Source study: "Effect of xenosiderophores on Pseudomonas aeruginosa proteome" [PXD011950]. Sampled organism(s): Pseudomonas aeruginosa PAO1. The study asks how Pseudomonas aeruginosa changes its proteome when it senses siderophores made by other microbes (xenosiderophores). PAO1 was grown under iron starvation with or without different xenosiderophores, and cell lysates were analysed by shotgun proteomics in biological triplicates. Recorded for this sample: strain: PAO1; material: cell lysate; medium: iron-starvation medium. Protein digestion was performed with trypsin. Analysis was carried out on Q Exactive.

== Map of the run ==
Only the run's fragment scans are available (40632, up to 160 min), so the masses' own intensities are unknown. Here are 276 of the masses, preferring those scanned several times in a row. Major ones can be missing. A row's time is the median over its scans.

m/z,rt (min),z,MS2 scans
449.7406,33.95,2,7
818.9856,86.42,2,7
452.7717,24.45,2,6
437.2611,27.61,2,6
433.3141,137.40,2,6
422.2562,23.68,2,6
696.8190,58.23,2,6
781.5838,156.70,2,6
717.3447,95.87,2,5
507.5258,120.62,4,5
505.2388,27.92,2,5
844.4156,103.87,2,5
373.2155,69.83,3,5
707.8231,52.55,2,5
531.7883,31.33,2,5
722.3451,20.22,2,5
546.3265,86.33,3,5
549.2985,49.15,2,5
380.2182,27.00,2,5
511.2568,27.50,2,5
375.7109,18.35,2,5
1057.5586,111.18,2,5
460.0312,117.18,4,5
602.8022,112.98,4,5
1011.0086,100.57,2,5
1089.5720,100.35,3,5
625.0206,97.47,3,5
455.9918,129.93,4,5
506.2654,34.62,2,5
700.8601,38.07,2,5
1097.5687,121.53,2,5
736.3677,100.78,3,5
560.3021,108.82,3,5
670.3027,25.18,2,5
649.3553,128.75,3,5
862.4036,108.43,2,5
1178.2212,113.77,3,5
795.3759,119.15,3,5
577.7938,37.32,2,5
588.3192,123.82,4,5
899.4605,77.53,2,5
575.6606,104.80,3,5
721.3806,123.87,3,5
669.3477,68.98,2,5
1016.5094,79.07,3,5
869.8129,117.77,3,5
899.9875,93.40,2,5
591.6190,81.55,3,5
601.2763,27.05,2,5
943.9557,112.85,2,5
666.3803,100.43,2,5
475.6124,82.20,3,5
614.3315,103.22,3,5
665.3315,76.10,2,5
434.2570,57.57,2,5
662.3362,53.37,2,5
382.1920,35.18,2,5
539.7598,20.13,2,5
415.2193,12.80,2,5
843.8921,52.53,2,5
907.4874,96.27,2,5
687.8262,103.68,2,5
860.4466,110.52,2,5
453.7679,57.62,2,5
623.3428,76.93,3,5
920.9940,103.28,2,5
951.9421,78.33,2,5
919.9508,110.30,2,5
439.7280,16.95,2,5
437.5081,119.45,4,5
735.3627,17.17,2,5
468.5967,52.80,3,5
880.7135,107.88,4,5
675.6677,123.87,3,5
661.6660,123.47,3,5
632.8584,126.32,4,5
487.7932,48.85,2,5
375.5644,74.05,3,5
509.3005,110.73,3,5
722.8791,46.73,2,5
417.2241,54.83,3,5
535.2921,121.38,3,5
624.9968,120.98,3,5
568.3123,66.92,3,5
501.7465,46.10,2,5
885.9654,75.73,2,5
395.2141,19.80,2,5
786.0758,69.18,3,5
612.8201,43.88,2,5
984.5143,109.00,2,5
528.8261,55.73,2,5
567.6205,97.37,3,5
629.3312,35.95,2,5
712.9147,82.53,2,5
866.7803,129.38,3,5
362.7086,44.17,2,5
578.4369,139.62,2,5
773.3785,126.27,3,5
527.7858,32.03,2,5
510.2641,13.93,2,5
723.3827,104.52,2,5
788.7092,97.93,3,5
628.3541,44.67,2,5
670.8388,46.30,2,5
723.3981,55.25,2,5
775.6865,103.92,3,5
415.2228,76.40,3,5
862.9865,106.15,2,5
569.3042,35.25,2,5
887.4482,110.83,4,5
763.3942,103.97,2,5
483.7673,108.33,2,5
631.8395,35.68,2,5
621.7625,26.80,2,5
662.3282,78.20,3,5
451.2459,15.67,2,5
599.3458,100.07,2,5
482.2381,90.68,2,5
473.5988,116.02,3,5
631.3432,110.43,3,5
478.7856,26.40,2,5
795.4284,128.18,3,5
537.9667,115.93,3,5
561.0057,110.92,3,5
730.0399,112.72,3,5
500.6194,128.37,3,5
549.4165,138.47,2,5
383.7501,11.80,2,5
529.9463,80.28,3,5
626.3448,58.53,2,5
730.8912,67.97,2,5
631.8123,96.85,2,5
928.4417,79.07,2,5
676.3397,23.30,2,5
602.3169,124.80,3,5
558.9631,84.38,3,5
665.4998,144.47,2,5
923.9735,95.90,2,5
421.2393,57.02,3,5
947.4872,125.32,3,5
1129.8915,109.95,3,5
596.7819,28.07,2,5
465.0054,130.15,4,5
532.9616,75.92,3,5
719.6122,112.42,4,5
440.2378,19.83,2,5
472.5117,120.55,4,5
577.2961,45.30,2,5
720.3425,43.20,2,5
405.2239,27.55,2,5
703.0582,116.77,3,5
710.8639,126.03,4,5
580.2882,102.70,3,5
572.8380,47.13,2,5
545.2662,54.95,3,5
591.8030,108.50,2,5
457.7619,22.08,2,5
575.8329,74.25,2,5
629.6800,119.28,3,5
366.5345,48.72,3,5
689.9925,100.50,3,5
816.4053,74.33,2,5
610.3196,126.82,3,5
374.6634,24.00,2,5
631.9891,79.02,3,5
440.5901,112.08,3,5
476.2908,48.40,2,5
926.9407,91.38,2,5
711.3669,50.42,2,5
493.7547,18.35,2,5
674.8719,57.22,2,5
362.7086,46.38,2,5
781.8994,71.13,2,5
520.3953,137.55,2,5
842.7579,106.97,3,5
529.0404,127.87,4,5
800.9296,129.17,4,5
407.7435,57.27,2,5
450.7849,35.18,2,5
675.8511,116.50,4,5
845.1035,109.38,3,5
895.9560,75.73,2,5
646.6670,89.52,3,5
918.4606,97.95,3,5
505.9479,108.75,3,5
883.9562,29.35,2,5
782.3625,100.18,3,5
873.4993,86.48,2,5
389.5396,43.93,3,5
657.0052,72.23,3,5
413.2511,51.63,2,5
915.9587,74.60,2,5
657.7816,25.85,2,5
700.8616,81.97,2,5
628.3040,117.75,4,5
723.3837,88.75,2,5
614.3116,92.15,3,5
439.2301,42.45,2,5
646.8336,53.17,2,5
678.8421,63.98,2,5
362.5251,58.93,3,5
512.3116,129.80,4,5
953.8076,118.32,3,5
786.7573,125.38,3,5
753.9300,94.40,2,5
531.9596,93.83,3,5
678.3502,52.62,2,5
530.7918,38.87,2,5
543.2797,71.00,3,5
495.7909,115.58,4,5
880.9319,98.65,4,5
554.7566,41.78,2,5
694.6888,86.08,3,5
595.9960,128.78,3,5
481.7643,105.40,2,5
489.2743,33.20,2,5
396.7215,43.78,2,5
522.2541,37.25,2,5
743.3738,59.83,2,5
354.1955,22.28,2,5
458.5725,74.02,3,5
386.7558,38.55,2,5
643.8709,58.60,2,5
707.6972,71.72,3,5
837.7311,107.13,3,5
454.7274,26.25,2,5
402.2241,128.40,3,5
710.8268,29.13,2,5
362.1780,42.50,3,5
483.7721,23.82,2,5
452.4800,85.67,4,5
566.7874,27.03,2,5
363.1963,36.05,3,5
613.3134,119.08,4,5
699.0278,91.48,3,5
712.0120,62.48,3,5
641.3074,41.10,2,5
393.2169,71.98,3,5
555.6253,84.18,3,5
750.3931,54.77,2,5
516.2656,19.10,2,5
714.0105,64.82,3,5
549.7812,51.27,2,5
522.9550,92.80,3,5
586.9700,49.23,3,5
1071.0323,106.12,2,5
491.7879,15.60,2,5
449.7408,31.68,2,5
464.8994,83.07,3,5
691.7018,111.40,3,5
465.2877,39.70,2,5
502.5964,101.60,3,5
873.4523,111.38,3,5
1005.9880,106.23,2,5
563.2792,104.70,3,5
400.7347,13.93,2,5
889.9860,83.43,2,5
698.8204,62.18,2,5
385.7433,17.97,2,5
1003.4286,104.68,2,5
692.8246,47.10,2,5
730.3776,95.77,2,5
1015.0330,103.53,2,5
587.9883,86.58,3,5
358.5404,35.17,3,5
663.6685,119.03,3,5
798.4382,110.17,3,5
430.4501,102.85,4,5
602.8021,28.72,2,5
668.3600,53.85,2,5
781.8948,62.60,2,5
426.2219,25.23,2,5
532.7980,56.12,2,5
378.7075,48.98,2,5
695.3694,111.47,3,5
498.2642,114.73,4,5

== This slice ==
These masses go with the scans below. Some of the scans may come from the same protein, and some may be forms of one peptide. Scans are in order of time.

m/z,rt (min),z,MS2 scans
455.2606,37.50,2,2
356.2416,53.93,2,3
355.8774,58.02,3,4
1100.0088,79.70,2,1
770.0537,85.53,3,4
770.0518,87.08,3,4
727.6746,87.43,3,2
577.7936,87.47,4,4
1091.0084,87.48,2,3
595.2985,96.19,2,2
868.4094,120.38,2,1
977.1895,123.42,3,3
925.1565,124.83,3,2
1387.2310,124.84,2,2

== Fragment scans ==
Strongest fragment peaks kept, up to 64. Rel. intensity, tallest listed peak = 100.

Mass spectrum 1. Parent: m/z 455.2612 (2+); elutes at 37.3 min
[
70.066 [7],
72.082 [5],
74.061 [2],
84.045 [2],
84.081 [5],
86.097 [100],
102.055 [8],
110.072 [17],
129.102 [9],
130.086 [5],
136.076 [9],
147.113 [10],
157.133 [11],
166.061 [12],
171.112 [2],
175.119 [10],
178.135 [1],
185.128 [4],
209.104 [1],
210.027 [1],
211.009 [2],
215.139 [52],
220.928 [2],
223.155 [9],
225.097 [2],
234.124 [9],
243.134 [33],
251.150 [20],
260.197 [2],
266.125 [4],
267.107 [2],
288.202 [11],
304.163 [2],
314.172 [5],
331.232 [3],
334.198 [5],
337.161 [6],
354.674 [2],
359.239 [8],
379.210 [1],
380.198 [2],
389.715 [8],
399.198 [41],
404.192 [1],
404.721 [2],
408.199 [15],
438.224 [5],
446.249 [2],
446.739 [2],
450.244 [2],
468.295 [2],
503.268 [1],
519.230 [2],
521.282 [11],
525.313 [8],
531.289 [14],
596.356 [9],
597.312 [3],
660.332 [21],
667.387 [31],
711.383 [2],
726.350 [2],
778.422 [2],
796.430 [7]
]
Call: LEAAGHAIK
Estimated probability: 99%
Protein: chitinase (chiC, Q9I1H5)
Fragment assignments: {"84.045": "E-H2O immonium", "84.081": "K-NH3 immonium", "86.097": "L/I immonium", "102.055": "E immonium", "110.072": "H immonium", "129.102": "y1-H2O", "130.086": "y1-NH3", "147.113": "y1", "157.133": "internal-AI-CO", "185.128": "internal-AI", "209.104": "internal-HA", "215.139": "a2", "243.134": "b2", "260.197": "y2", "266.125": "internal-AGH", "314.172": "b3", "331.232": "y3", "334.198": "y7++", "337.161": "internal-AAGH", "379.210": "internal-GHAI", "389.715": "y8-H2O++", "446.249": "prec-H2O++", "468.295": "y4", "525.313": "y5", "596.356": "y6", "667.387": "y7", "778.422": "y8-H2O", "796.430": "y8"}

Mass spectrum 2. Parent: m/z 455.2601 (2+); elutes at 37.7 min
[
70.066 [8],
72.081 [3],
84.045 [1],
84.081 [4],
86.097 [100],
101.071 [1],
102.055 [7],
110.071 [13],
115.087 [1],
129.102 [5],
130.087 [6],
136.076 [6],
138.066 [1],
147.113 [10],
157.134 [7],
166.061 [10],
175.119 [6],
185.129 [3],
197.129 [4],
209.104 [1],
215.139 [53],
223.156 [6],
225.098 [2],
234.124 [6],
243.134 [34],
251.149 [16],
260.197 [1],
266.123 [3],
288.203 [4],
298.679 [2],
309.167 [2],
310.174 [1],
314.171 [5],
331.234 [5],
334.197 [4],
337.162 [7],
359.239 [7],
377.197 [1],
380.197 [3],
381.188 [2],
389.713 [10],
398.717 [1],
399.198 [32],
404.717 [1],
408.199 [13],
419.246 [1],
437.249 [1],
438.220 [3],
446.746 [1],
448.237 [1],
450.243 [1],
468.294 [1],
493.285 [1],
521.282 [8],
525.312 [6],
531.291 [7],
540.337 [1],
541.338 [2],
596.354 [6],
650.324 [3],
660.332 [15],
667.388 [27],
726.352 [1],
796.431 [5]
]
The same precursor as scan 1 and at about the same time. The peaks in common include that scan's y2, y3, y4, y5, y6, y7, y7++ and y8.
Call: LEAAGHAIK
Estimated probability: 99%
Protein: chitinase (chiC, Q9I1H5)
Fragment assignments: {"84.045": "E-H2O immonium", "84.081": "K-NH3 immonium", "86.097": "L/I immonium", "102.055": "E immonium", "110.071": "H immonium", "129.102": "y1-H2O", "130.087": "y1-NH3", "147.113": "y1", "157.134": "internal-AI-CO", "185.129": "internal-AI", "209.104": "internal-HA", "215.139": "a2", "243.134": "b2", "260.197": "y2", "266.123": "internal-AGH", "298.679": "y6++", "314.171": "b3", "331.234": "y3", "334.197": "y7++", "337.162": "internal-AAGH", "389.713": "y8-H2O++", "398.717": "y8++", "446.746": "prec-NH3++", "468.294": "y4", "525.312": "y5", "596.354": "y6", "650.324": "b7", "667.388": "y7", "796.431": "y8"}

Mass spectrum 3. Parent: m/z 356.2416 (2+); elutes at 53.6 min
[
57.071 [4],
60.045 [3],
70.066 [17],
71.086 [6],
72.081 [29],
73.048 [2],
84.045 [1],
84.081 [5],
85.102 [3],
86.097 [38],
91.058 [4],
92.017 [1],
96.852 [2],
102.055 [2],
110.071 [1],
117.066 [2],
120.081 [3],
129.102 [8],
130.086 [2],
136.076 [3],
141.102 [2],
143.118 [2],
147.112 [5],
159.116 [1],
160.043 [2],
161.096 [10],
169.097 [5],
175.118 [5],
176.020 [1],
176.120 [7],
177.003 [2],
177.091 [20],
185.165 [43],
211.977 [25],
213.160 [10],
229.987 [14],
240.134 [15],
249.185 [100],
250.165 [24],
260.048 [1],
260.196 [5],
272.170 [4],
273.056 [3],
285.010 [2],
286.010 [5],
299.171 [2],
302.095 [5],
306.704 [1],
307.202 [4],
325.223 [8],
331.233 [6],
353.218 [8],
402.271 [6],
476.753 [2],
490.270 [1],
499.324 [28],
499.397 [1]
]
Call: VLPAALK
Estimated probability: 98%
Protein: chitinase (chiC, Q9I1H5)
Fragment assignments: {"70.066": "P immonium", "72.081": "V immonium", "84.081": "K-NH3 immonium", "86.097": "L/I immonium", "129.102": "y1-H2O", "130.086": "y1-NH3", "141.102": "internal-PA-CO", "147.112": "y1", "169.097": "internal-PA", "185.165": "a2", "213.160": "b2", "240.134": "internal-PAA", "250.165": "y5++", "260.196": "y2", "306.704": "y6++", "331.233": "y3", "353.218": "internal-LPAA", "402.271": "y4", "499.324": "y5"}

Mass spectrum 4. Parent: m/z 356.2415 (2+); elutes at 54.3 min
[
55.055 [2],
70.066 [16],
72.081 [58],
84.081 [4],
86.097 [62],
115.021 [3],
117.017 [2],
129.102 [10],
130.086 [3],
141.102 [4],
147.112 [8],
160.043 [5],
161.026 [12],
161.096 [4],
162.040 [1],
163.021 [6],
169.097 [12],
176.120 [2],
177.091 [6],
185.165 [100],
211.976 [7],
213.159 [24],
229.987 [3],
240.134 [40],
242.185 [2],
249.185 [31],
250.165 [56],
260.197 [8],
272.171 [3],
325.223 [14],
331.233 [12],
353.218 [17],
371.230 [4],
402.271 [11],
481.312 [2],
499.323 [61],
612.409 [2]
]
Same precursor as scan 3. Shared peaks include scan 3's b2, y1, y2, y3, y4, y5 and y5++.
Call: VLPAALK
Estimated probability: 99%
Protein: chitinase (chiC, Q9I1H5)
Fragment assignments: {"70.066": "P immonium", "72.081": "V immonium", "84.081": "K-NH3 immonium", "86.097": "L/I immonium", "129.102": "y1-H2O", "130.086": "y1-NH3", "141.102": "internal-PA-CO", "147.112": "y1", "169.097": "internal-PA", "185.165": "a2", "213.159": "b2", "240.134": "internal-PAA", "242.185": "y2-H2O", "250.165": "y5++", "260.197": "y2", "331.233": "y3", "353.218": "internal-LPAA", "402.271": "y4", "499.323": "y5", "612.409": "y6"}

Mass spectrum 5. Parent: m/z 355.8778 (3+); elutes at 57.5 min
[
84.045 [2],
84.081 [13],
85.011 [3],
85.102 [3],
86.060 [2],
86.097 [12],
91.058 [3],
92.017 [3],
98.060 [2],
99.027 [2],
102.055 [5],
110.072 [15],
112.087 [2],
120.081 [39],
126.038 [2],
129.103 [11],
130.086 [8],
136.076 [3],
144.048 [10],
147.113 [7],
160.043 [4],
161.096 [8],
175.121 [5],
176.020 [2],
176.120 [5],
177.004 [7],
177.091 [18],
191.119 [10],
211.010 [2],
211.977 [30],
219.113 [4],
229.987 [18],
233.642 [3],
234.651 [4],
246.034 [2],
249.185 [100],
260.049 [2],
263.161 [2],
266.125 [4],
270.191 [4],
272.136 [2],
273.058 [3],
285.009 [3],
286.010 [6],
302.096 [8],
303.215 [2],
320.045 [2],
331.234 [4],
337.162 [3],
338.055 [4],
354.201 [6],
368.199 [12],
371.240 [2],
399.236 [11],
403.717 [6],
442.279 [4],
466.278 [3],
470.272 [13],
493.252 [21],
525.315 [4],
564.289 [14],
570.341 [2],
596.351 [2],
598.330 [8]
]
Relative to scan 1, the neutral mass is about 156.10 Da heavier. Shared peaks include that scan's y1, y3, y5 and y6. Shifted by that mass: scan 1's b2 to 399.236 (b3 here), b3 to 470.272 (b4 here).
Call: RLEAAGHAIK
Estimated probability: 99%
Protein: chitinase (chiC, Q9I1H5)
Fragment assignments: {"84.045": "E-H2O immonium", "84.081": "K-NH3 immonium", "86.097": "L/I immonium", "102.055": "E immonium", "110.072": "H immonium", "112.087": "R-NH3 immonium", "129.103": "y1-H2O", "130.086": "y1-NH3", "147.113": "y1", "191.119": "b3-H2O++", "234.651": "y4++", "263.161": "y5++", "266.125": "internal-AGH", "270.191": "b2", "331.234": "y3", "337.162": "internal-AAGH", "368.199": "b7++", "371.240": "a3", "399.236": "b3", "403.717": "b8++", "442.279": "a4", "470.272": "b4", "525.315": "y5", "596.351": "y6", "598.330": "b6"}

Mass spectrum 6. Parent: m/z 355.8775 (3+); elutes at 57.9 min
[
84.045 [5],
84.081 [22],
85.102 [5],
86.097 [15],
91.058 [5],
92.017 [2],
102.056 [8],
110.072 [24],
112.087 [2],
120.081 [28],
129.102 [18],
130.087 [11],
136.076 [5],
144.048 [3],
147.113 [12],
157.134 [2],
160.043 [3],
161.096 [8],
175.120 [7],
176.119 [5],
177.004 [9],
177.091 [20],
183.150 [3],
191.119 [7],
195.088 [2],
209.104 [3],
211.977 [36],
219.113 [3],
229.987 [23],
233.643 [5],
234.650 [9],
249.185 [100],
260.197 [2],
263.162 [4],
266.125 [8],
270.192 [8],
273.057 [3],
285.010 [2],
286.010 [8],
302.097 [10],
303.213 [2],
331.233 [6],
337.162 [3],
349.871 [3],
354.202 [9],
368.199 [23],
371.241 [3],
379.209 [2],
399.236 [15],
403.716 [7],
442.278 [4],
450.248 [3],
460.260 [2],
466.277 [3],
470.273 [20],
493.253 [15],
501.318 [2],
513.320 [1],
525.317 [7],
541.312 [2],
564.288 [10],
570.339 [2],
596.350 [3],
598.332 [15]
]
Same precursor as scan 5 and at about the same time. The peaks in common include that scan's b7++, b8++, y1, y3, y4++, y5, y5++ and y6.
Call: RLEAAGHAIK
Estimated probability: 99%
Protein: chitinase (chiC, Q9I1H5)
Fragment assignments: {"84.045": "E-H2O immonium", "84.081": "K-NH3 immonium", "86.097": "L/I immonium", "102.056": "E immonium", "110.072": "H immonium", "112.087": "R-NH3 immonium", "129.102": "y1-H2O", "130.087": "y1-NH3", "147.113": "y1", "191.119": "b3-H2O++", "234.650": "y4++", "260.197": "y2", "263.162": "y5++", "266.125": "internal-AGH", "270.192": "b2", "331.233": "y3", "337.162": "internal-AAGH", "349.871": "prec-H2O+++", "368.199": "b7++", "371.241": "a3", "379.209": "internal-GHAI", "399.236": "b3", "403.716": "b8++", "442.278": "a4", "460.260": "b9++", "470.273": "b4", "525.317": "y5", "541.312": "b5", "570.339": "a6", "596.350": "y6", "598.332": "b6"}

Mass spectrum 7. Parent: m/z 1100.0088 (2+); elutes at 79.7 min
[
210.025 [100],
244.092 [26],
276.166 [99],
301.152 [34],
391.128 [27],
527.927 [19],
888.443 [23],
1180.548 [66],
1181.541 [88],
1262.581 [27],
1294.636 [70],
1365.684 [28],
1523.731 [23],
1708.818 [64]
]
Call: DGAM(ox)VGQSAALGSTDSGLTADTR via the M+2 peak
Estimated probability: 55%
Protein: chitinase (chiC, Q9I1H5), if the peptide is right
Fragment assignments: {"244.092": "b3", "276.166": "y2", "391.128": "b4", "1180.548": "y12", "1181.541": "y12 13C", "1262.581": "b14"}

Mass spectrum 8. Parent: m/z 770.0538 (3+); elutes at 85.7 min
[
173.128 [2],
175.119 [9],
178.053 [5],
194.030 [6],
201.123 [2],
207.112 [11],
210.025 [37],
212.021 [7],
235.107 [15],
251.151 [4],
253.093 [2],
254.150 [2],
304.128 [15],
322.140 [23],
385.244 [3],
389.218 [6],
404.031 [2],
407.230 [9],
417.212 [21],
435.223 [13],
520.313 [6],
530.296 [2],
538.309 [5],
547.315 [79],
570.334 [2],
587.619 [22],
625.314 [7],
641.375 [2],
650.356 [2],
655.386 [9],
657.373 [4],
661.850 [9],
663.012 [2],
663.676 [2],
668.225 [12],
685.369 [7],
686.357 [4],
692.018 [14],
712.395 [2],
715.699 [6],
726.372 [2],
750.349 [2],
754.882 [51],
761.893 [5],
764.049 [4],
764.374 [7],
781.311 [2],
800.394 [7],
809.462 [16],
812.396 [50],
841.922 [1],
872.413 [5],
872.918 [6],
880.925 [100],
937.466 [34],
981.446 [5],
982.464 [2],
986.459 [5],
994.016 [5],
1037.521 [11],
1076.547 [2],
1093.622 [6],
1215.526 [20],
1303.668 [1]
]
Call: YASLIHDGEGGDQRPAAPQGLR
Estimated probability: 99%
Protein: chitinase (chiC, Q9I1H5)
Fragment assignments: {"173.128": "internal-SL-CO", "175.119": "y1", "201.123": "internal-SL", "207.112": "a2", "235.107": "b2", "251.151": "internal-IH", "253.093": "internal-HD", "304.128": "b3-H2O", "322.140": "b3", "385.244": "internal-ASLI", "407.230": "a4", "417.212": "b4-H2O", "435.223": "b4", "530.296": "b5-H2O", "547.315": "y10++", "570.334": "y5", "641.375": "y6", "657.373": "a6", "661.850": "y13++", "663.012": "y19+++", "685.369": "b6", "692.018": "y20+++", "715.699": "y21+++", "726.372": "y14++", "750.349": "b14++", "754.882": "y15++", "764.049": "prec-H2O+++", "764.374": "prec-NH3+++", "800.394": "b7", "809.462": "y8", "812.396": "y16++", "872.413": "y17-NH3++", "872.918": "y17-NH3++ 13C", "880.925": "y17++", "937.466": "y18++", "982.464": "b19++", "986.459": "b9", "994.016": "y19++", "1037.521": "y20++", "1093.622": "y10", "1215.526": "b12"}

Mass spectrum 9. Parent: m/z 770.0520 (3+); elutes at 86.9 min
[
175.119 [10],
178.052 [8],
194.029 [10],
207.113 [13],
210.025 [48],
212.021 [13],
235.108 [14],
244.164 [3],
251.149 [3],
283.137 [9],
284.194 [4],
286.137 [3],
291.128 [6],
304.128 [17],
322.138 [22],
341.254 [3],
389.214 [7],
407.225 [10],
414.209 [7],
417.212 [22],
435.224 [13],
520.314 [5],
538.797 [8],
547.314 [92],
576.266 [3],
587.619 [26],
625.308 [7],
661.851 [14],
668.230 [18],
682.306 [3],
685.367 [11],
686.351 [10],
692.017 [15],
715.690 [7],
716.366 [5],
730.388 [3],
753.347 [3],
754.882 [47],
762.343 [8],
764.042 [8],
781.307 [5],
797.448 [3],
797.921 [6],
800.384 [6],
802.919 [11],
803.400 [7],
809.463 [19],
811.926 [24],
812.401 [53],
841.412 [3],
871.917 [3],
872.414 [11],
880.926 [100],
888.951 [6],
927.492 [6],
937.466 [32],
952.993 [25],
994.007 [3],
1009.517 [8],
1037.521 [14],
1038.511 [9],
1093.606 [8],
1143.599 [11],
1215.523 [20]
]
The same precursor as scan 8. Shared peaks include that scan's y13++, y15++, y16++, y17++, y18++, y19++, y20++ and y20+++.
Call: YASLIHDGEGGDQRPAAPQGLR
Estimated probability: 90%
Protein: chitinase (chiC, Q9I1H5)
Fragment assignments: {"175.119": "y1", "207.113": "a2", "235.108": "b2", "251.149": "internal-IH", "304.128": "b3-H2O", "322.138": "b3", "417.212": "b4-H2O", "435.224": "b4", "538.797": "y10-NH3++", "547.314": "y10++", "661.851": "y13++", "685.367": "b6", "692.017": "y20+++", "754.882": "y15++", "764.042": "prec-H2O+++", "809.463": "y8", "812.401": "y16++", "871.917": "y17-H2O++", "872.414": "y17-NH3++", "880.926": "y17++", "937.466": "y18++", "994.007": "y19++", "1037.521": "y20++", "1215.523": "b12"}

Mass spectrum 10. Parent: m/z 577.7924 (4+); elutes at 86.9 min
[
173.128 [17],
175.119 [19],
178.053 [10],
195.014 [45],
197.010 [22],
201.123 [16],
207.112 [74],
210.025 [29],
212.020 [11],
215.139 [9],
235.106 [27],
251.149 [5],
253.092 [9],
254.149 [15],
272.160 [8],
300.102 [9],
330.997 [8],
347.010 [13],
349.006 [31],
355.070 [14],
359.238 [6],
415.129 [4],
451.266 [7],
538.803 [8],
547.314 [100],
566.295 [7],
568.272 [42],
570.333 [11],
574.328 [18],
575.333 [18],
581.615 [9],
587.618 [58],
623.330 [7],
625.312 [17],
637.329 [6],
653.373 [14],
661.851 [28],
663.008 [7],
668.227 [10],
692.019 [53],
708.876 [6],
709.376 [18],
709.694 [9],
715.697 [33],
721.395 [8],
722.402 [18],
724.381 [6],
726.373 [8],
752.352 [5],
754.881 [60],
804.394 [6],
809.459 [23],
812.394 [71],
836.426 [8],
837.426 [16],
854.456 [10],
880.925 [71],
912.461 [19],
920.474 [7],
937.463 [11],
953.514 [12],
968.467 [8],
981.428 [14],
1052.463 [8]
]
The same neutral mass as scan 8, at another charge. The peaks in common include that scan's y14++, y15++, y16++, y17++, y18++, y19+++, y20+++ and y21+++.
Call: YASLIHDGEGGDQRPAAPQGLR
Estimated probability: 99%
Protein: chitinase (chiC, Q9I1H5)
Fragment assignments: {"173.128": "internal-SL-CO", "175.119": "y1", "201.123": "internal-SL", "207.112": "a2", "235.106": "b2", "251.149": "internal-IH", "253.092": "internal-HD", "254.149": "internal-ASL-H2O", "272.160": "internal-ASL", "451.266": "internal-SLIH", "538.803": "y10-NH3++", "547.314": "y10++", "570.333": "y5", "587.618": "y17+++", "625.312": "y18+++", "661.851": "y13++", "663.008": "y19+++", "692.019": "y20+++", "715.697": "y21+++", "726.373": "y14++", "754.881": "y15++", "809.459": "y8", "812.394": "y16++", "880.925": "y17++", "937.463": "y18++"}

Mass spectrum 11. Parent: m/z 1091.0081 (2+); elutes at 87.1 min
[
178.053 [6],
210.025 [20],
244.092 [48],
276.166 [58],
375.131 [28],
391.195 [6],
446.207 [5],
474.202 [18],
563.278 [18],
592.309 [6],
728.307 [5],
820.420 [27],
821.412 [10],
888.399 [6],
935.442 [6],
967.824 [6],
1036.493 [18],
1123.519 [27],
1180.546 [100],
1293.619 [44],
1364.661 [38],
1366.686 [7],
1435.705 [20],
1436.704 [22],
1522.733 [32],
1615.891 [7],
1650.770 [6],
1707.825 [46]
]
Call: DGAMVGQSAALGSTDSGLTADTR
Estimated probability: 99%
Protein: chitinase (chiC, Q9I1H5)
Fragment assignments: {"244.092": "b3", "276.166": "y2", "375.131": "b4", "391.195": "y3", "446.207": "a5", "474.202": "b5", "563.278": "y5", "728.307": "b8-H2O", "820.420": "y8", "888.399": "b10", "935.442": "y9", "1036.493": "y10", "1123.519": "y11", "1180.546": "y12", "1293.619": "y13", "1364.661": "y14", "1435.705": "y15", "1436.704": "y15 13C", "1522.733": "y16", "1650.770": "y17", "1707.825": "y18"}

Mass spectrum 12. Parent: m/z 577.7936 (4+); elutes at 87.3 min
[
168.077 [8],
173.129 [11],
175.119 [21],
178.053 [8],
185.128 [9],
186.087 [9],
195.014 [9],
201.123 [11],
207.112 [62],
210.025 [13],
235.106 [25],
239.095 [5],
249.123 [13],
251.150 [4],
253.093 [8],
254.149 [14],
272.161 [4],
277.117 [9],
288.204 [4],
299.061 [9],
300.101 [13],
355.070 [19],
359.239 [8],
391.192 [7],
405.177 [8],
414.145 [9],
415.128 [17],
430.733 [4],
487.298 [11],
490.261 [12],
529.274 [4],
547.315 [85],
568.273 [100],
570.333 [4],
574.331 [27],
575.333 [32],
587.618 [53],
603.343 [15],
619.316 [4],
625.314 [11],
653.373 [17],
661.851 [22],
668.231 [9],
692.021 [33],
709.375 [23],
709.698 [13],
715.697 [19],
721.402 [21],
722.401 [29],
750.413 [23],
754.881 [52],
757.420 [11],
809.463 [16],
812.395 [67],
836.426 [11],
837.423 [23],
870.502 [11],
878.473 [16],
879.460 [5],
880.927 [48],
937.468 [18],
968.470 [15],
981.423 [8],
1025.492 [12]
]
The same precursor as scan 10 and at about the same time. Shared peaks include scan 10's y15++, y16++, y17++, y17+++, y18++, y18+++, y20+++ and y21+++.
Call: YASLIHDGEGGDQRPAAPQGLR
Estimated probability: 99%
Protein: chitinase (chiC, Q9I1H5)
Fragment assignments: {"173.129": "internal-SL-CO", "175.119": "y1", "186.087": "internal-QG", "201.123": "internal-SL", "207.112": "a2", "235.106": "b2", "251.150": "internal-IH", "253.093": "internal-HD", "254.149": "internal-ASL-H2O", "272.161": "internal-ASL", "288.204": "y2", "547.315": "y10++", "570.333": "y5", "587.618": "y17+++", "625.314": "y18+++", "661.851": "y13++", "692.021": "y20+++", "715.697": "y21+++", "754.881": "y15++", "809.463": "y8", "812.395": "y16++", "880.927": "y17++", "937.468": "y18++"}

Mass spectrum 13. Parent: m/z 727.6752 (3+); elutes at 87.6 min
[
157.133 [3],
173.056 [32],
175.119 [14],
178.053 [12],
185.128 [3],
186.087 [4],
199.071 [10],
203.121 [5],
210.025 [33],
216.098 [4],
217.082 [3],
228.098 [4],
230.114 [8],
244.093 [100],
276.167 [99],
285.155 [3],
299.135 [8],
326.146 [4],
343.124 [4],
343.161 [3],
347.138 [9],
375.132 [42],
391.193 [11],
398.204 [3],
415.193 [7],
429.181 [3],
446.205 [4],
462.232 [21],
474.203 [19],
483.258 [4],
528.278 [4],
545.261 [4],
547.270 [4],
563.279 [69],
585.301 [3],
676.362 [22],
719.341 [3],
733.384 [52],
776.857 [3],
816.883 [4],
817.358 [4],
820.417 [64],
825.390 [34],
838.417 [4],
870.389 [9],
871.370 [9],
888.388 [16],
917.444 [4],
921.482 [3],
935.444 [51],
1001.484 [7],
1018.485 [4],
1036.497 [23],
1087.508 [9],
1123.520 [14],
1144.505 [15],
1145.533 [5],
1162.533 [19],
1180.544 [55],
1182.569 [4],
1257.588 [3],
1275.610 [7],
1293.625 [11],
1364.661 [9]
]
The same neutral mass as scan 11, in a different charge state and at about the same time. The peaks in common include scan 11's y5, y8, y9, y10, y11, y12, y13 and y14.
Call: DGAMVGQSAALGSTDSGLTADTR
Estimated probability: 99%
Protein: chitinase (chiC, Q9I1H5)
Fragment assignments: {"157.133": "internal-AL-CO", "173.056": "b2", "175.119": "y1", "185.128": "internal-AL", "186.087": "internal-GQ", "199.071": "internal-TD-H2O", "216.098": "a3", "217.082": "internal-TD", "230.114": "internal-SAA", "244.093": "b3", "276.167": "y2", "285.155": "internal-VGQ", "347.138": "a4", "375.132": "b4", "391.193": "y3", "446.205": "a5", "462.232": "y4", "474.203": "b5", "563.279": "y5", "676.362": "y6", "733.384": "y7", "817.358": "b9", "820.417": "y8", "871.370": "b10-NH3", "888.388": "b10", "935.444": "y9", "1018.485": "y10-H2O", "1036.497": "y10", "1123.520": "y11", "1145.533": "b13", "1162.533": "y12-H2O", "1180.544": "y12", "1275.610": "y13-H2O", "1293.625": "y13", "1364.661": "y14"}

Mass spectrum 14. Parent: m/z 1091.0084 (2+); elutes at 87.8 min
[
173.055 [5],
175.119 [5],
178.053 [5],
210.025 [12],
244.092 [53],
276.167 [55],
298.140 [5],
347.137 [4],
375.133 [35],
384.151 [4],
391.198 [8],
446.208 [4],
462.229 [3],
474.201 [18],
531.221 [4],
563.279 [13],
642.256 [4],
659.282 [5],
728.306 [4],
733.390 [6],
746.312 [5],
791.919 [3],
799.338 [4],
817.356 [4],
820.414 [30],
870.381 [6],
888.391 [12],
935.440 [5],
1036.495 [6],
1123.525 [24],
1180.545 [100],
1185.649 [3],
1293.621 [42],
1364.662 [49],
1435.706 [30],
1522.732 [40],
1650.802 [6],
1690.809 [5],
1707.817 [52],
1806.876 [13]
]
The same precursor as scan 11. The peaks in common include that scan's y11, y12, y13, y14, y15, y16, y17 and y18.
Call: DGAMVGQSAALGSTDSGLTADTR
Estimated probability: 99%
Protein: chitinase (chiC, Q9I1H5)
Fragment assignments: {"173.055": "b2", "175.119": "y1", "244.092": "b3", "276.167": "y2", "347.137": "a4", "375.133": "b4", "391.198": "y3", "446.208": "a5", "462.229": "y4", "474.201": "b5", "531.221": "b6", "563.279": "y5", "642.256": "b7-NH3", "659.282": "b7", "728.306": "b8-H2O", "733.390": "y7", "746.312": "b8", "799.338": "b9-H2O", "817.356": "b9", "820.414": "y8", "870.381": "b10-H2O", "888.391": "b10", "935.440": "y9", "1036.495": "y10", "1123.525": "y11", "1180.545": "y12", "1293.621": "y13", "1364.662": "y14", "1435.706": "y15", "1522.732": "y16", "1650.802": "y17", "1707.817": "y18", "1806.876": "y19"}

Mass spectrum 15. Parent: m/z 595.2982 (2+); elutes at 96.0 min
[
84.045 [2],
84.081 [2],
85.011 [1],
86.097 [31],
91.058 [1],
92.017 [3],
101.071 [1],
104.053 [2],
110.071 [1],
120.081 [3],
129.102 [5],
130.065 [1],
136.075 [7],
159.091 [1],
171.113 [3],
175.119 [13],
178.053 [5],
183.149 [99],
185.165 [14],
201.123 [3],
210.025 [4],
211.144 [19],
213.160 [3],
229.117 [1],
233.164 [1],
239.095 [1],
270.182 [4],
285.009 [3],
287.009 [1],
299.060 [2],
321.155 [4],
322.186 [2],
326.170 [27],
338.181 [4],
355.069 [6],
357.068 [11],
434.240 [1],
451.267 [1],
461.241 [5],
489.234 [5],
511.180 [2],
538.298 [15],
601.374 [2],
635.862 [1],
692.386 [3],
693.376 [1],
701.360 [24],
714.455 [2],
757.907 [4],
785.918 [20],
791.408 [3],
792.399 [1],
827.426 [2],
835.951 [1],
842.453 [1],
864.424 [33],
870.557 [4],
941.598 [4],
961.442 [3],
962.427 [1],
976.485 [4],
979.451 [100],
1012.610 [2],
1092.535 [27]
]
Call: PIDYYSLYR
Estimated probability: 99%
Protein: chitinase (chiC, Q9I1H5)
Fragment assignments: {"86.097": "L/I immonium", "136.075": "Y immonium", "175.119": "y1", "183.149": "a2", "201.123": "internal-SL", "211.144": "b2", "229.117": "internal-ID", "321.155": "y2-NH3", "326.170": "b3", "338.181": "y2", "434.240": "y3-NH3", "451.267": "y3", "461.241": "a4", "489.234": "b4", "538.298": "y4", "701.360": "y5", "864.424": "y6", "961.442": "y7-H2O", "962.427": "y7-NH3", "979.451": "y7", "1092.535": "y8"}

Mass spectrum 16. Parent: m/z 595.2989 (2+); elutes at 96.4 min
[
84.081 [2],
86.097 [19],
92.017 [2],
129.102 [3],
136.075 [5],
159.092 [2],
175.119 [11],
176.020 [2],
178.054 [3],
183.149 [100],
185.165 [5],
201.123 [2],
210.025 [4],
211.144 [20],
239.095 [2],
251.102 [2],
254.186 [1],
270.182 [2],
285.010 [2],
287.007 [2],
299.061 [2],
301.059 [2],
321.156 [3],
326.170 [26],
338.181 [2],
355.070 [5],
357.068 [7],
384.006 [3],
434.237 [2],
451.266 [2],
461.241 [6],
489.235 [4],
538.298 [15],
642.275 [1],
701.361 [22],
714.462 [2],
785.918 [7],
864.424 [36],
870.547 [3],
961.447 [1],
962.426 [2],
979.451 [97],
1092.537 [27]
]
Same precursor as scan 15 and at about the same time. The peaks in common include scan 15's y1, y2, y3, y4, y5, y6, y7 and y8.
Call: PIDYYSLYR
Estimated probability: 99%
Protein: chitinase (chiC, Q9I1H5)
Fragment assignments: {"86.097": "L/I immonium", "136.075": "Y immonium", "175.119": "y1", "183.149": "a2", "201.123": "internal-SL", "211.144": "b2", "251.102": "internal-YS", "321.156": "y2-NH3", "326.170": "b3", "338.181": "y2", "434.237": "y3-NH3", "451.266": "y3", "461.241": "a4", "489.235": "b4", "538.298": "y4", "701.361": "y5", "864.424": "y6", "961.447": "y7-H2O", "962.426": "y7-NH3", "979.451": "y7", "1092.537": "y8"}

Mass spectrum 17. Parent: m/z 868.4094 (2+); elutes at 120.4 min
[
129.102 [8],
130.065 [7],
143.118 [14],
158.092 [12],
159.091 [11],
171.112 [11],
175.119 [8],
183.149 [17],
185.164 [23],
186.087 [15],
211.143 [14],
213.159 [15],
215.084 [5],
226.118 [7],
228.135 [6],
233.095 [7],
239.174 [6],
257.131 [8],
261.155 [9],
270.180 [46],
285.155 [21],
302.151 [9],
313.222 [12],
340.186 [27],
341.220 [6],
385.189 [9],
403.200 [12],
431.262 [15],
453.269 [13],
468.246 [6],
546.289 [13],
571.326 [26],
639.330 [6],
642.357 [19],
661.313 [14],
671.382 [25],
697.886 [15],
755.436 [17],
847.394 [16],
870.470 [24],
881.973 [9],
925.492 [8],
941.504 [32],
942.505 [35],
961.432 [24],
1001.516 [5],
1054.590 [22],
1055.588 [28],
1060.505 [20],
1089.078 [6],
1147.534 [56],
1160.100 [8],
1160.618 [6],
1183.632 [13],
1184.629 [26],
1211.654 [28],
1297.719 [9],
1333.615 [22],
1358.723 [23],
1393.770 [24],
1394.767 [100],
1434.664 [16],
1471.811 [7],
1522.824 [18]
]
Call: GLMTWSVNWDDGLNK
Estimated probability: 99%
Protein: chitinase (chiC, Q9I1H5)
Fragment assignments: {"129.102": "y1-H2O", "143.118": "a2", "159.091": "W immonium", "171.112": "b2", "261.155": "y2", "302.151": "b3", "385.189": "b4-H2O", "403.200": "b4", "431.262": "y4", "546.289": "y5", "661.313": "y6", "847.394": "y7", "961.432": "y8", "1060.505": "y9", "1147.534": "y10", "1333.615": "y11", "1434.664": "y12"}
Probably co-isolated: NAVAADIVSPGHIFPLMAQPGGTLAR/3 at m/z 868.46, with y1 175.119, b2 186.087, b3 285.155, y7 671.382, y10 1001.516, y12 1211.654, y13 1358.723, y14 1471.811

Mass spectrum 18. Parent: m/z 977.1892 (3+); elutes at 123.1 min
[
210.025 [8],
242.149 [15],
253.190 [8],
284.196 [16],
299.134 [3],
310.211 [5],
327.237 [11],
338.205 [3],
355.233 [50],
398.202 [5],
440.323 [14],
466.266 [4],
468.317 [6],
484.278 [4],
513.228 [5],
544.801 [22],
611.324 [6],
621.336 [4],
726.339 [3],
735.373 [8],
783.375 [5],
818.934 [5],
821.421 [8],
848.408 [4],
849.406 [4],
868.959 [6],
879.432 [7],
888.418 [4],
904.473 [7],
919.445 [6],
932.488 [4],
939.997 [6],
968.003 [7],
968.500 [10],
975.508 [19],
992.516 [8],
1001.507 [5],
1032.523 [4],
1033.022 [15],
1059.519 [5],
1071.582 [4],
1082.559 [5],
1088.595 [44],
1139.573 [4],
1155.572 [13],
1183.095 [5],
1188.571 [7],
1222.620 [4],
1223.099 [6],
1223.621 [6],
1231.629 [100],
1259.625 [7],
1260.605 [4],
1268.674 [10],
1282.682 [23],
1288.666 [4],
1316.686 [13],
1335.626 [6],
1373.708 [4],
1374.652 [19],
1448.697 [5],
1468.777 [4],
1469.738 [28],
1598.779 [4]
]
Call: LAIGLPSNVDAAATGYVIDPAAVSNAFRR
Estimated probability: 85%
Protein: chitinase (chiC, Q9I1H5)
Fragment assignments: {"242.149": "internal-AIG", "284.196": "internal-IGL", "299.134": "internal-PSN", "327.237": "a4", "355.233": "b4", "398.202": "internal-PSNV", "440.323": "a5", "468.317": "b5", "513.228": "internal-PSNVD", "544.801": "y10++", "868.959": "y16++", "904.473": "y17++", "939.997": "y18++", "975.508": "y19++", "1033.022": "y20++", "1082.559": "y21++", "1088.595": "y10", "1139.573": "y22++", "1183.095": "y23++", "1222.620": "y24-H2O++", "1223.099": "y24-NH3++", "1231.629": "y24++"}

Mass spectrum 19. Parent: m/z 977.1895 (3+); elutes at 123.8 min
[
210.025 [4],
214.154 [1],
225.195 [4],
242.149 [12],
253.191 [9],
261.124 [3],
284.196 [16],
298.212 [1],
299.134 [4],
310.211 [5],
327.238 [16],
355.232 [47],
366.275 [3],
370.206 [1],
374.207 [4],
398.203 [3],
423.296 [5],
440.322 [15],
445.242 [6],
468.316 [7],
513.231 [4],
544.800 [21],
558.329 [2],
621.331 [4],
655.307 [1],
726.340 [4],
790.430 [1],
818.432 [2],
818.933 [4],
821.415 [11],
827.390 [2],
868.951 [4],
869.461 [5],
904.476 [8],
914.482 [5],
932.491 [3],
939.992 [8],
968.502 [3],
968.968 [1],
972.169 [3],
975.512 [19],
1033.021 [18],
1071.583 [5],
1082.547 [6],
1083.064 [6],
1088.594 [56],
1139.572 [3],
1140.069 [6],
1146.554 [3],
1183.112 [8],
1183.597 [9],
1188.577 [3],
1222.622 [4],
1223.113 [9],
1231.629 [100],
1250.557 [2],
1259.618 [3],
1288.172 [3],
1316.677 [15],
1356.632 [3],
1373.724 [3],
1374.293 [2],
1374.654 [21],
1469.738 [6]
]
The same precursor as scan 18. The peaks in common include scan 18's y17++, y18++, y19++, y20++, y21++, y22++, y23++ and y24++.
Call: LAIGLPSNVDAAATGYVIDPAAVSNAFRR
Estimated probability: 90%
Protein: chitinase (chiC, Q9I1H5)
Fragment assignments: {"242.149": "internal-AIG", "284.196": "internal-IGL", "298.212": "b3", "299.134": "internal-PSN", "327.238": "a4", "355.232": "b4", "398.203": "internal-PSNV", "440.322": "a5", "468.316": "b5", "513.231": "internal-PSNVD", "544.800": "y10++", "818.432": "y15++", "818.933": "y15++ 13C", "868.951": "y16++", "904.476": "y17++", "939.992": "y18++", "975.512": "y19++", "1033.021": "y20++", "1071.583": "y10-NH3", "1082.547": "y21++", "1088.594": "y10", "1139.572": "y22++", "1140.069": "y22++ 13C", "1183.112": "y23++", "1222.622": "y24-H2O++", "1223.113": "y24-NH3++", "1231.629": "y24++", "1288.172": "y25++", "1316.677": "y26++"}

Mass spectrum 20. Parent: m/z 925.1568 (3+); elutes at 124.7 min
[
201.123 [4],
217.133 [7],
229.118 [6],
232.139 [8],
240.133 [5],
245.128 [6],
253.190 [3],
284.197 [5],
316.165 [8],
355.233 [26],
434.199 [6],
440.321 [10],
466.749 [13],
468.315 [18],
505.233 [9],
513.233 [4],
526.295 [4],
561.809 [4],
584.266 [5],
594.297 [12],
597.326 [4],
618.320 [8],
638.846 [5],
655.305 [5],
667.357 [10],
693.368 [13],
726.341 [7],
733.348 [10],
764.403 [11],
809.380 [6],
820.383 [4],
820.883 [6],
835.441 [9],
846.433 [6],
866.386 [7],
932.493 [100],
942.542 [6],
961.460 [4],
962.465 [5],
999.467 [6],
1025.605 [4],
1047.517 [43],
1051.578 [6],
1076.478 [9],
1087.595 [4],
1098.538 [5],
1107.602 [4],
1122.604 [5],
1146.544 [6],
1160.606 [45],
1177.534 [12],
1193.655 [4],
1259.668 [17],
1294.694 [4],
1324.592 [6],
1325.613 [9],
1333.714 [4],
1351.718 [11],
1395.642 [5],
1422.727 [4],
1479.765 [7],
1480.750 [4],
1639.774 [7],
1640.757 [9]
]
Against scan 18, the neutral mass is about 156.10 Da lighter. The peaks in common include scan 18's b4 and b5. Shifted by that mass, divided by the ion's charge: scan 18's y10 to 932.493 (y9 here), y10++ to 466.749 (y9++ here).
Call: LAIGLPSNVDAAATGYVIDPAAVSNAFR
Estimated probability: 99%
Protein: chitinase (chiC, Q9I1H5)
Fragment assignments: {"201.123": "internal-ID-CO", "229.118": "internal-ID", "240.133": "internal-PAA", "284.197": "internal-IGL", "355.233": "b4", "440.321": "a5", "466.749": "y9++", "468.315": "b5", "513.233": "internal-PSNVD", "584.266": "internal-PSNVDA", "594.297": "y5", "693.368": "y6", "764.403": "y7", "835.441": "y8", "932.493": "y9", "1047.517": "y10", "1051.578": "b11", "1122.604": "b12", "1160.606": "y11", "1193.655": "b13", "1259.668": "y12", "1294.694": "b14", "1333.714": "b15-H2O", "1351.718": "b15", "1422.727": "y13", "1479.765": "y14"}

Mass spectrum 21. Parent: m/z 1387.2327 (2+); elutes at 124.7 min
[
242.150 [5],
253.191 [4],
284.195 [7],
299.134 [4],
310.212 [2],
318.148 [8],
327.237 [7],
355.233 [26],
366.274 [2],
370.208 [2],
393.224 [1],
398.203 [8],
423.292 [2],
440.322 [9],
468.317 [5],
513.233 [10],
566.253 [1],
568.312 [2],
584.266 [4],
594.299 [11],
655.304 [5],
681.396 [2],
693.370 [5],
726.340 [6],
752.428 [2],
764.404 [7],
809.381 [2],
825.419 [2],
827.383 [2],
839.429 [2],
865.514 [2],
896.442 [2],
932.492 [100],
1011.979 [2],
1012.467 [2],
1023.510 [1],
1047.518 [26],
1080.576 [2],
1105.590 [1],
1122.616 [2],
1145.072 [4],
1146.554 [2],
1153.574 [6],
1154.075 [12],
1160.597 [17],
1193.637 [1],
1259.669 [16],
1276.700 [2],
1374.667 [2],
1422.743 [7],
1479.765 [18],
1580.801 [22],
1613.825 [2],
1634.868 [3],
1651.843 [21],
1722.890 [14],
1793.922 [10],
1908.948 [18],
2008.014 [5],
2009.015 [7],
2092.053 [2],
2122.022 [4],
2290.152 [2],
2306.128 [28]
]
Same neutral mass as scan 20, at another charge and at about the same time. The peaks in common include scan 20's y6, y7, y9, y10, y11, y12, y13 and y14.
Call: LAIGLPSNVDAAATGYVIDPAAVSNAFR
Estimated probability: 98%
Protein: chitinase (chiC, Q9I1H5)
Fragment assignments: {"242.150": "internal-AIG", "284.195": "internal-IGL", "299.134": "internal-PSN", "327.237": "a4", "355.233": "b4", "393.224": "y3", "398.203": "internal-PSNV", "440.322": "a5", "468.317": "b5", "513.233": "internal-PSNVD", "584.266": "internal-PSNVDA", "594.299": "y5", "693.370": "y6", "764.404": "y7", "865.514": "b9", "932.492": "y9", "1047.518": "y10", "1105.590": "b12-NH3", "1122.616": "b12", "1145.072": "y23-NH3++", "1153.574": "y23++", "1154.075": "y23++ 13C", "1160.597": "y11", "1193.637": "b13", "1259.669": "y12", "1276.700": "b14-H2O", "1422.743": "y13", "1479.765": "y14", "1580.801": "y15", "1613.825": "b17", "1651.843": "y16", "1722.890": "y17", "1793.922": "y18", "1908.948": "y19", "2008.014": "y20", "2009.015": "y20 13C", "2122.022": "y21", "2306.128": "y23"}

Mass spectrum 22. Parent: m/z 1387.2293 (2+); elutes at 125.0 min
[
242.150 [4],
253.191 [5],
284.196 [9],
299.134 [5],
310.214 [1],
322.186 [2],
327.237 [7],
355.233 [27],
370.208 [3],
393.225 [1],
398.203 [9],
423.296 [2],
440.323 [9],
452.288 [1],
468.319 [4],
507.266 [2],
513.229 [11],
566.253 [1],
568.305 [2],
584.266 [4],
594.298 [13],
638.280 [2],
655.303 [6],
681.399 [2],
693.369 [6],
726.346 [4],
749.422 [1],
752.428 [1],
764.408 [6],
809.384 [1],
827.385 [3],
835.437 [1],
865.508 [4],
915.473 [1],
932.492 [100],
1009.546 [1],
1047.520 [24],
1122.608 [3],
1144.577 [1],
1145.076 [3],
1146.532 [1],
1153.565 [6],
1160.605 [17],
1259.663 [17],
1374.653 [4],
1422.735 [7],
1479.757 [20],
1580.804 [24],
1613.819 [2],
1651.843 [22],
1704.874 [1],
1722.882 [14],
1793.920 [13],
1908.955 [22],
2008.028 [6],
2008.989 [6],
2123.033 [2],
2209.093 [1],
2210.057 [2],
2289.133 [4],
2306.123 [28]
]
Same neutral mass as scan 20, at another charge and at about the same time. The peaks in common include that scan's y7, y8, y9, y10, y11, y12, y13 and y14.
Call: LAIGLPSNVDAAATGYVIDPAAVSNAFR
Estimated probability: 98%
Protein: chitinase (chiC, Q9I1H5)
Fragment assignments: {"242.150": "internal-AIG", "284.196": "internal-IGL", "299.134": "internal-PSN", "322.186": "y2", "327.237": "a4", "355.233": "b4", "393.225": "y3", "398.203": "internal-PSNV", "440.323": "a5", "468.319": "b5", "507.266": "y4", "513.229": "internal-PSNVD", "584.266": "internal-PSNVDA", "594.298": "y5", "693.369": "y6", "749.422": "b8-NH3", "764.408": "y7", "835.437": "y8", "865.508": "b9", "915.473": "y9-NH3", "932.492": "y9", "1047.520": "y10", "1122.608": "b12", "1144.577": "y23-H2O++", "1145.076": "y23-NH3++", "1153.565": "y23++", "1160.605": "y11", "1259.663": "y12", "1422.735": "y13", "1479.757": "y14", "1580.804": "y15", "1651.843": "y16", "1704.874": "y17-H2O", "1722.882": "y17", "1793.920": "y18", "1908.955": "y19", "2008.028": "y20", "2209.093": "y22", "2289.133": "y23-NH3", "2306.123": "y23"}

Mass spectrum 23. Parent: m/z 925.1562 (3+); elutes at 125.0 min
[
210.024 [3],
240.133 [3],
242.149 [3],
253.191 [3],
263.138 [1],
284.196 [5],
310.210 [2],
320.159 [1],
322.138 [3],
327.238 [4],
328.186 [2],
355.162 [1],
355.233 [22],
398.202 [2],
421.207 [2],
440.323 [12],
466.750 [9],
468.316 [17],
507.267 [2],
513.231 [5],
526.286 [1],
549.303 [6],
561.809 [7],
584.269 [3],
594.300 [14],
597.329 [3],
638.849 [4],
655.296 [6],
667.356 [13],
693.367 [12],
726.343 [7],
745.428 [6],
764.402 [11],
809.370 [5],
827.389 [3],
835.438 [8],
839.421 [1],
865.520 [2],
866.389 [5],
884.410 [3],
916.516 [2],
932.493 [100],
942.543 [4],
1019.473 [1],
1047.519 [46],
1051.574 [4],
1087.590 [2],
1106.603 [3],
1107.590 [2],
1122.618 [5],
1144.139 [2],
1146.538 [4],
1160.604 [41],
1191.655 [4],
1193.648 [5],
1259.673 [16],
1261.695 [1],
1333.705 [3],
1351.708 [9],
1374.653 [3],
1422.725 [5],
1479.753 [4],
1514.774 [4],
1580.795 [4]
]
Same precursor as scan 20 and at about the same time. The peaks in common include scan 20's y8, y9, y9++, y10, y11, y12, y13 and y14.
Call: LAIGLPSNVDAAATGYVIDPAAVSNAFR
Estimated probability: 99%
Protein: chitinase (chiC, Q9I1H5)
Fragment assignments: {"240.133": "internal-PAA", "242.149": "internal-AIG", "263.138": "internal-YV", "284.196": "internal-IGL", "320.159": "internal-GYV", "322.138": "internal-TGY", "327.238": "a4", "328.186": "internal-VID", "355.162": "internal-DPAA", "355.233": "b4", "398.202": "internal-PSNV", "421.207": "internal-TGYV", "440.323": "a5", "466.750": "y9++", "468.316": "b5", "507.267": "y4", "513.231": "internal-PSNVD", "584.269": "internal-PSNVDA", "594.300": "y5", "693.367": "y6", "764.402": "y7", "835.438": "y8", "932.493": "y9", "1047.519": "y10", "1051.574": "b11", "1122.618": "b12", "1160.604": "y11", "1193.648": "b13", "1259.673": "y12", "1333.705": "b15-H2O", "1351.708": "b15", "1422.725": "y13", "1479.753": "y14", "1514.774": "b16", "1580.795": "y15"}

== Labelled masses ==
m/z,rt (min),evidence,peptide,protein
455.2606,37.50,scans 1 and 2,LEAAGHAIK,chiC
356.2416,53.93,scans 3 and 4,VLPAALK,chiC
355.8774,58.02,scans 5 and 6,RLEAAGHAIK,chiC
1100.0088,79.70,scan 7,DGAM(ox)VGQSAALGSTDSGLTADTR via the M+2 peak (uncertain),"chiC, if the peptide is right"
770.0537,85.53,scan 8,YASLIHDGEGGDQRPAAPQGLR,chiC
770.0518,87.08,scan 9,YASLIHDGEGGDQRPAAPQGLR,chiC
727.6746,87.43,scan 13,DGAMVGQSAALGSTDSGLTADTR,chiC
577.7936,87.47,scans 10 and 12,YASLIHDGEGGDQRPAAPQGLR,chiC
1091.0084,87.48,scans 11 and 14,DGAMVGQSAALGSTDSGLTADTR,chiC
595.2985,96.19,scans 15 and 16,PIDYYSLYR,chiC
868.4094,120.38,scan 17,GLMTWSVNWDDGLNK,chiC
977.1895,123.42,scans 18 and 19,LAIGLPSNVDAAATGYVIDPAAVSNAFRR,chiC
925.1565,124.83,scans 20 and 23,LAIGLPSNVDAAATGYVIDPAAVSNAFR,chiC
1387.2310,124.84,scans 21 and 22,LAIGLPSNVDAAATGYVIDPAAVSNAFR,chiC

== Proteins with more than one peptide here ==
- Scans 1, 2, 3, 4, 5, 6, 8, 9, 10, 11, 12, 13, 14, 15, 16, 17, 18, 19, 20, 21, 22 and 23: 9 peptides of chitinase (chiC, Q9I1H5). These scans cover residues 155-161, 264-316, 329-350 and 371-402 of its 483 residues. Scan 7 may belong here too.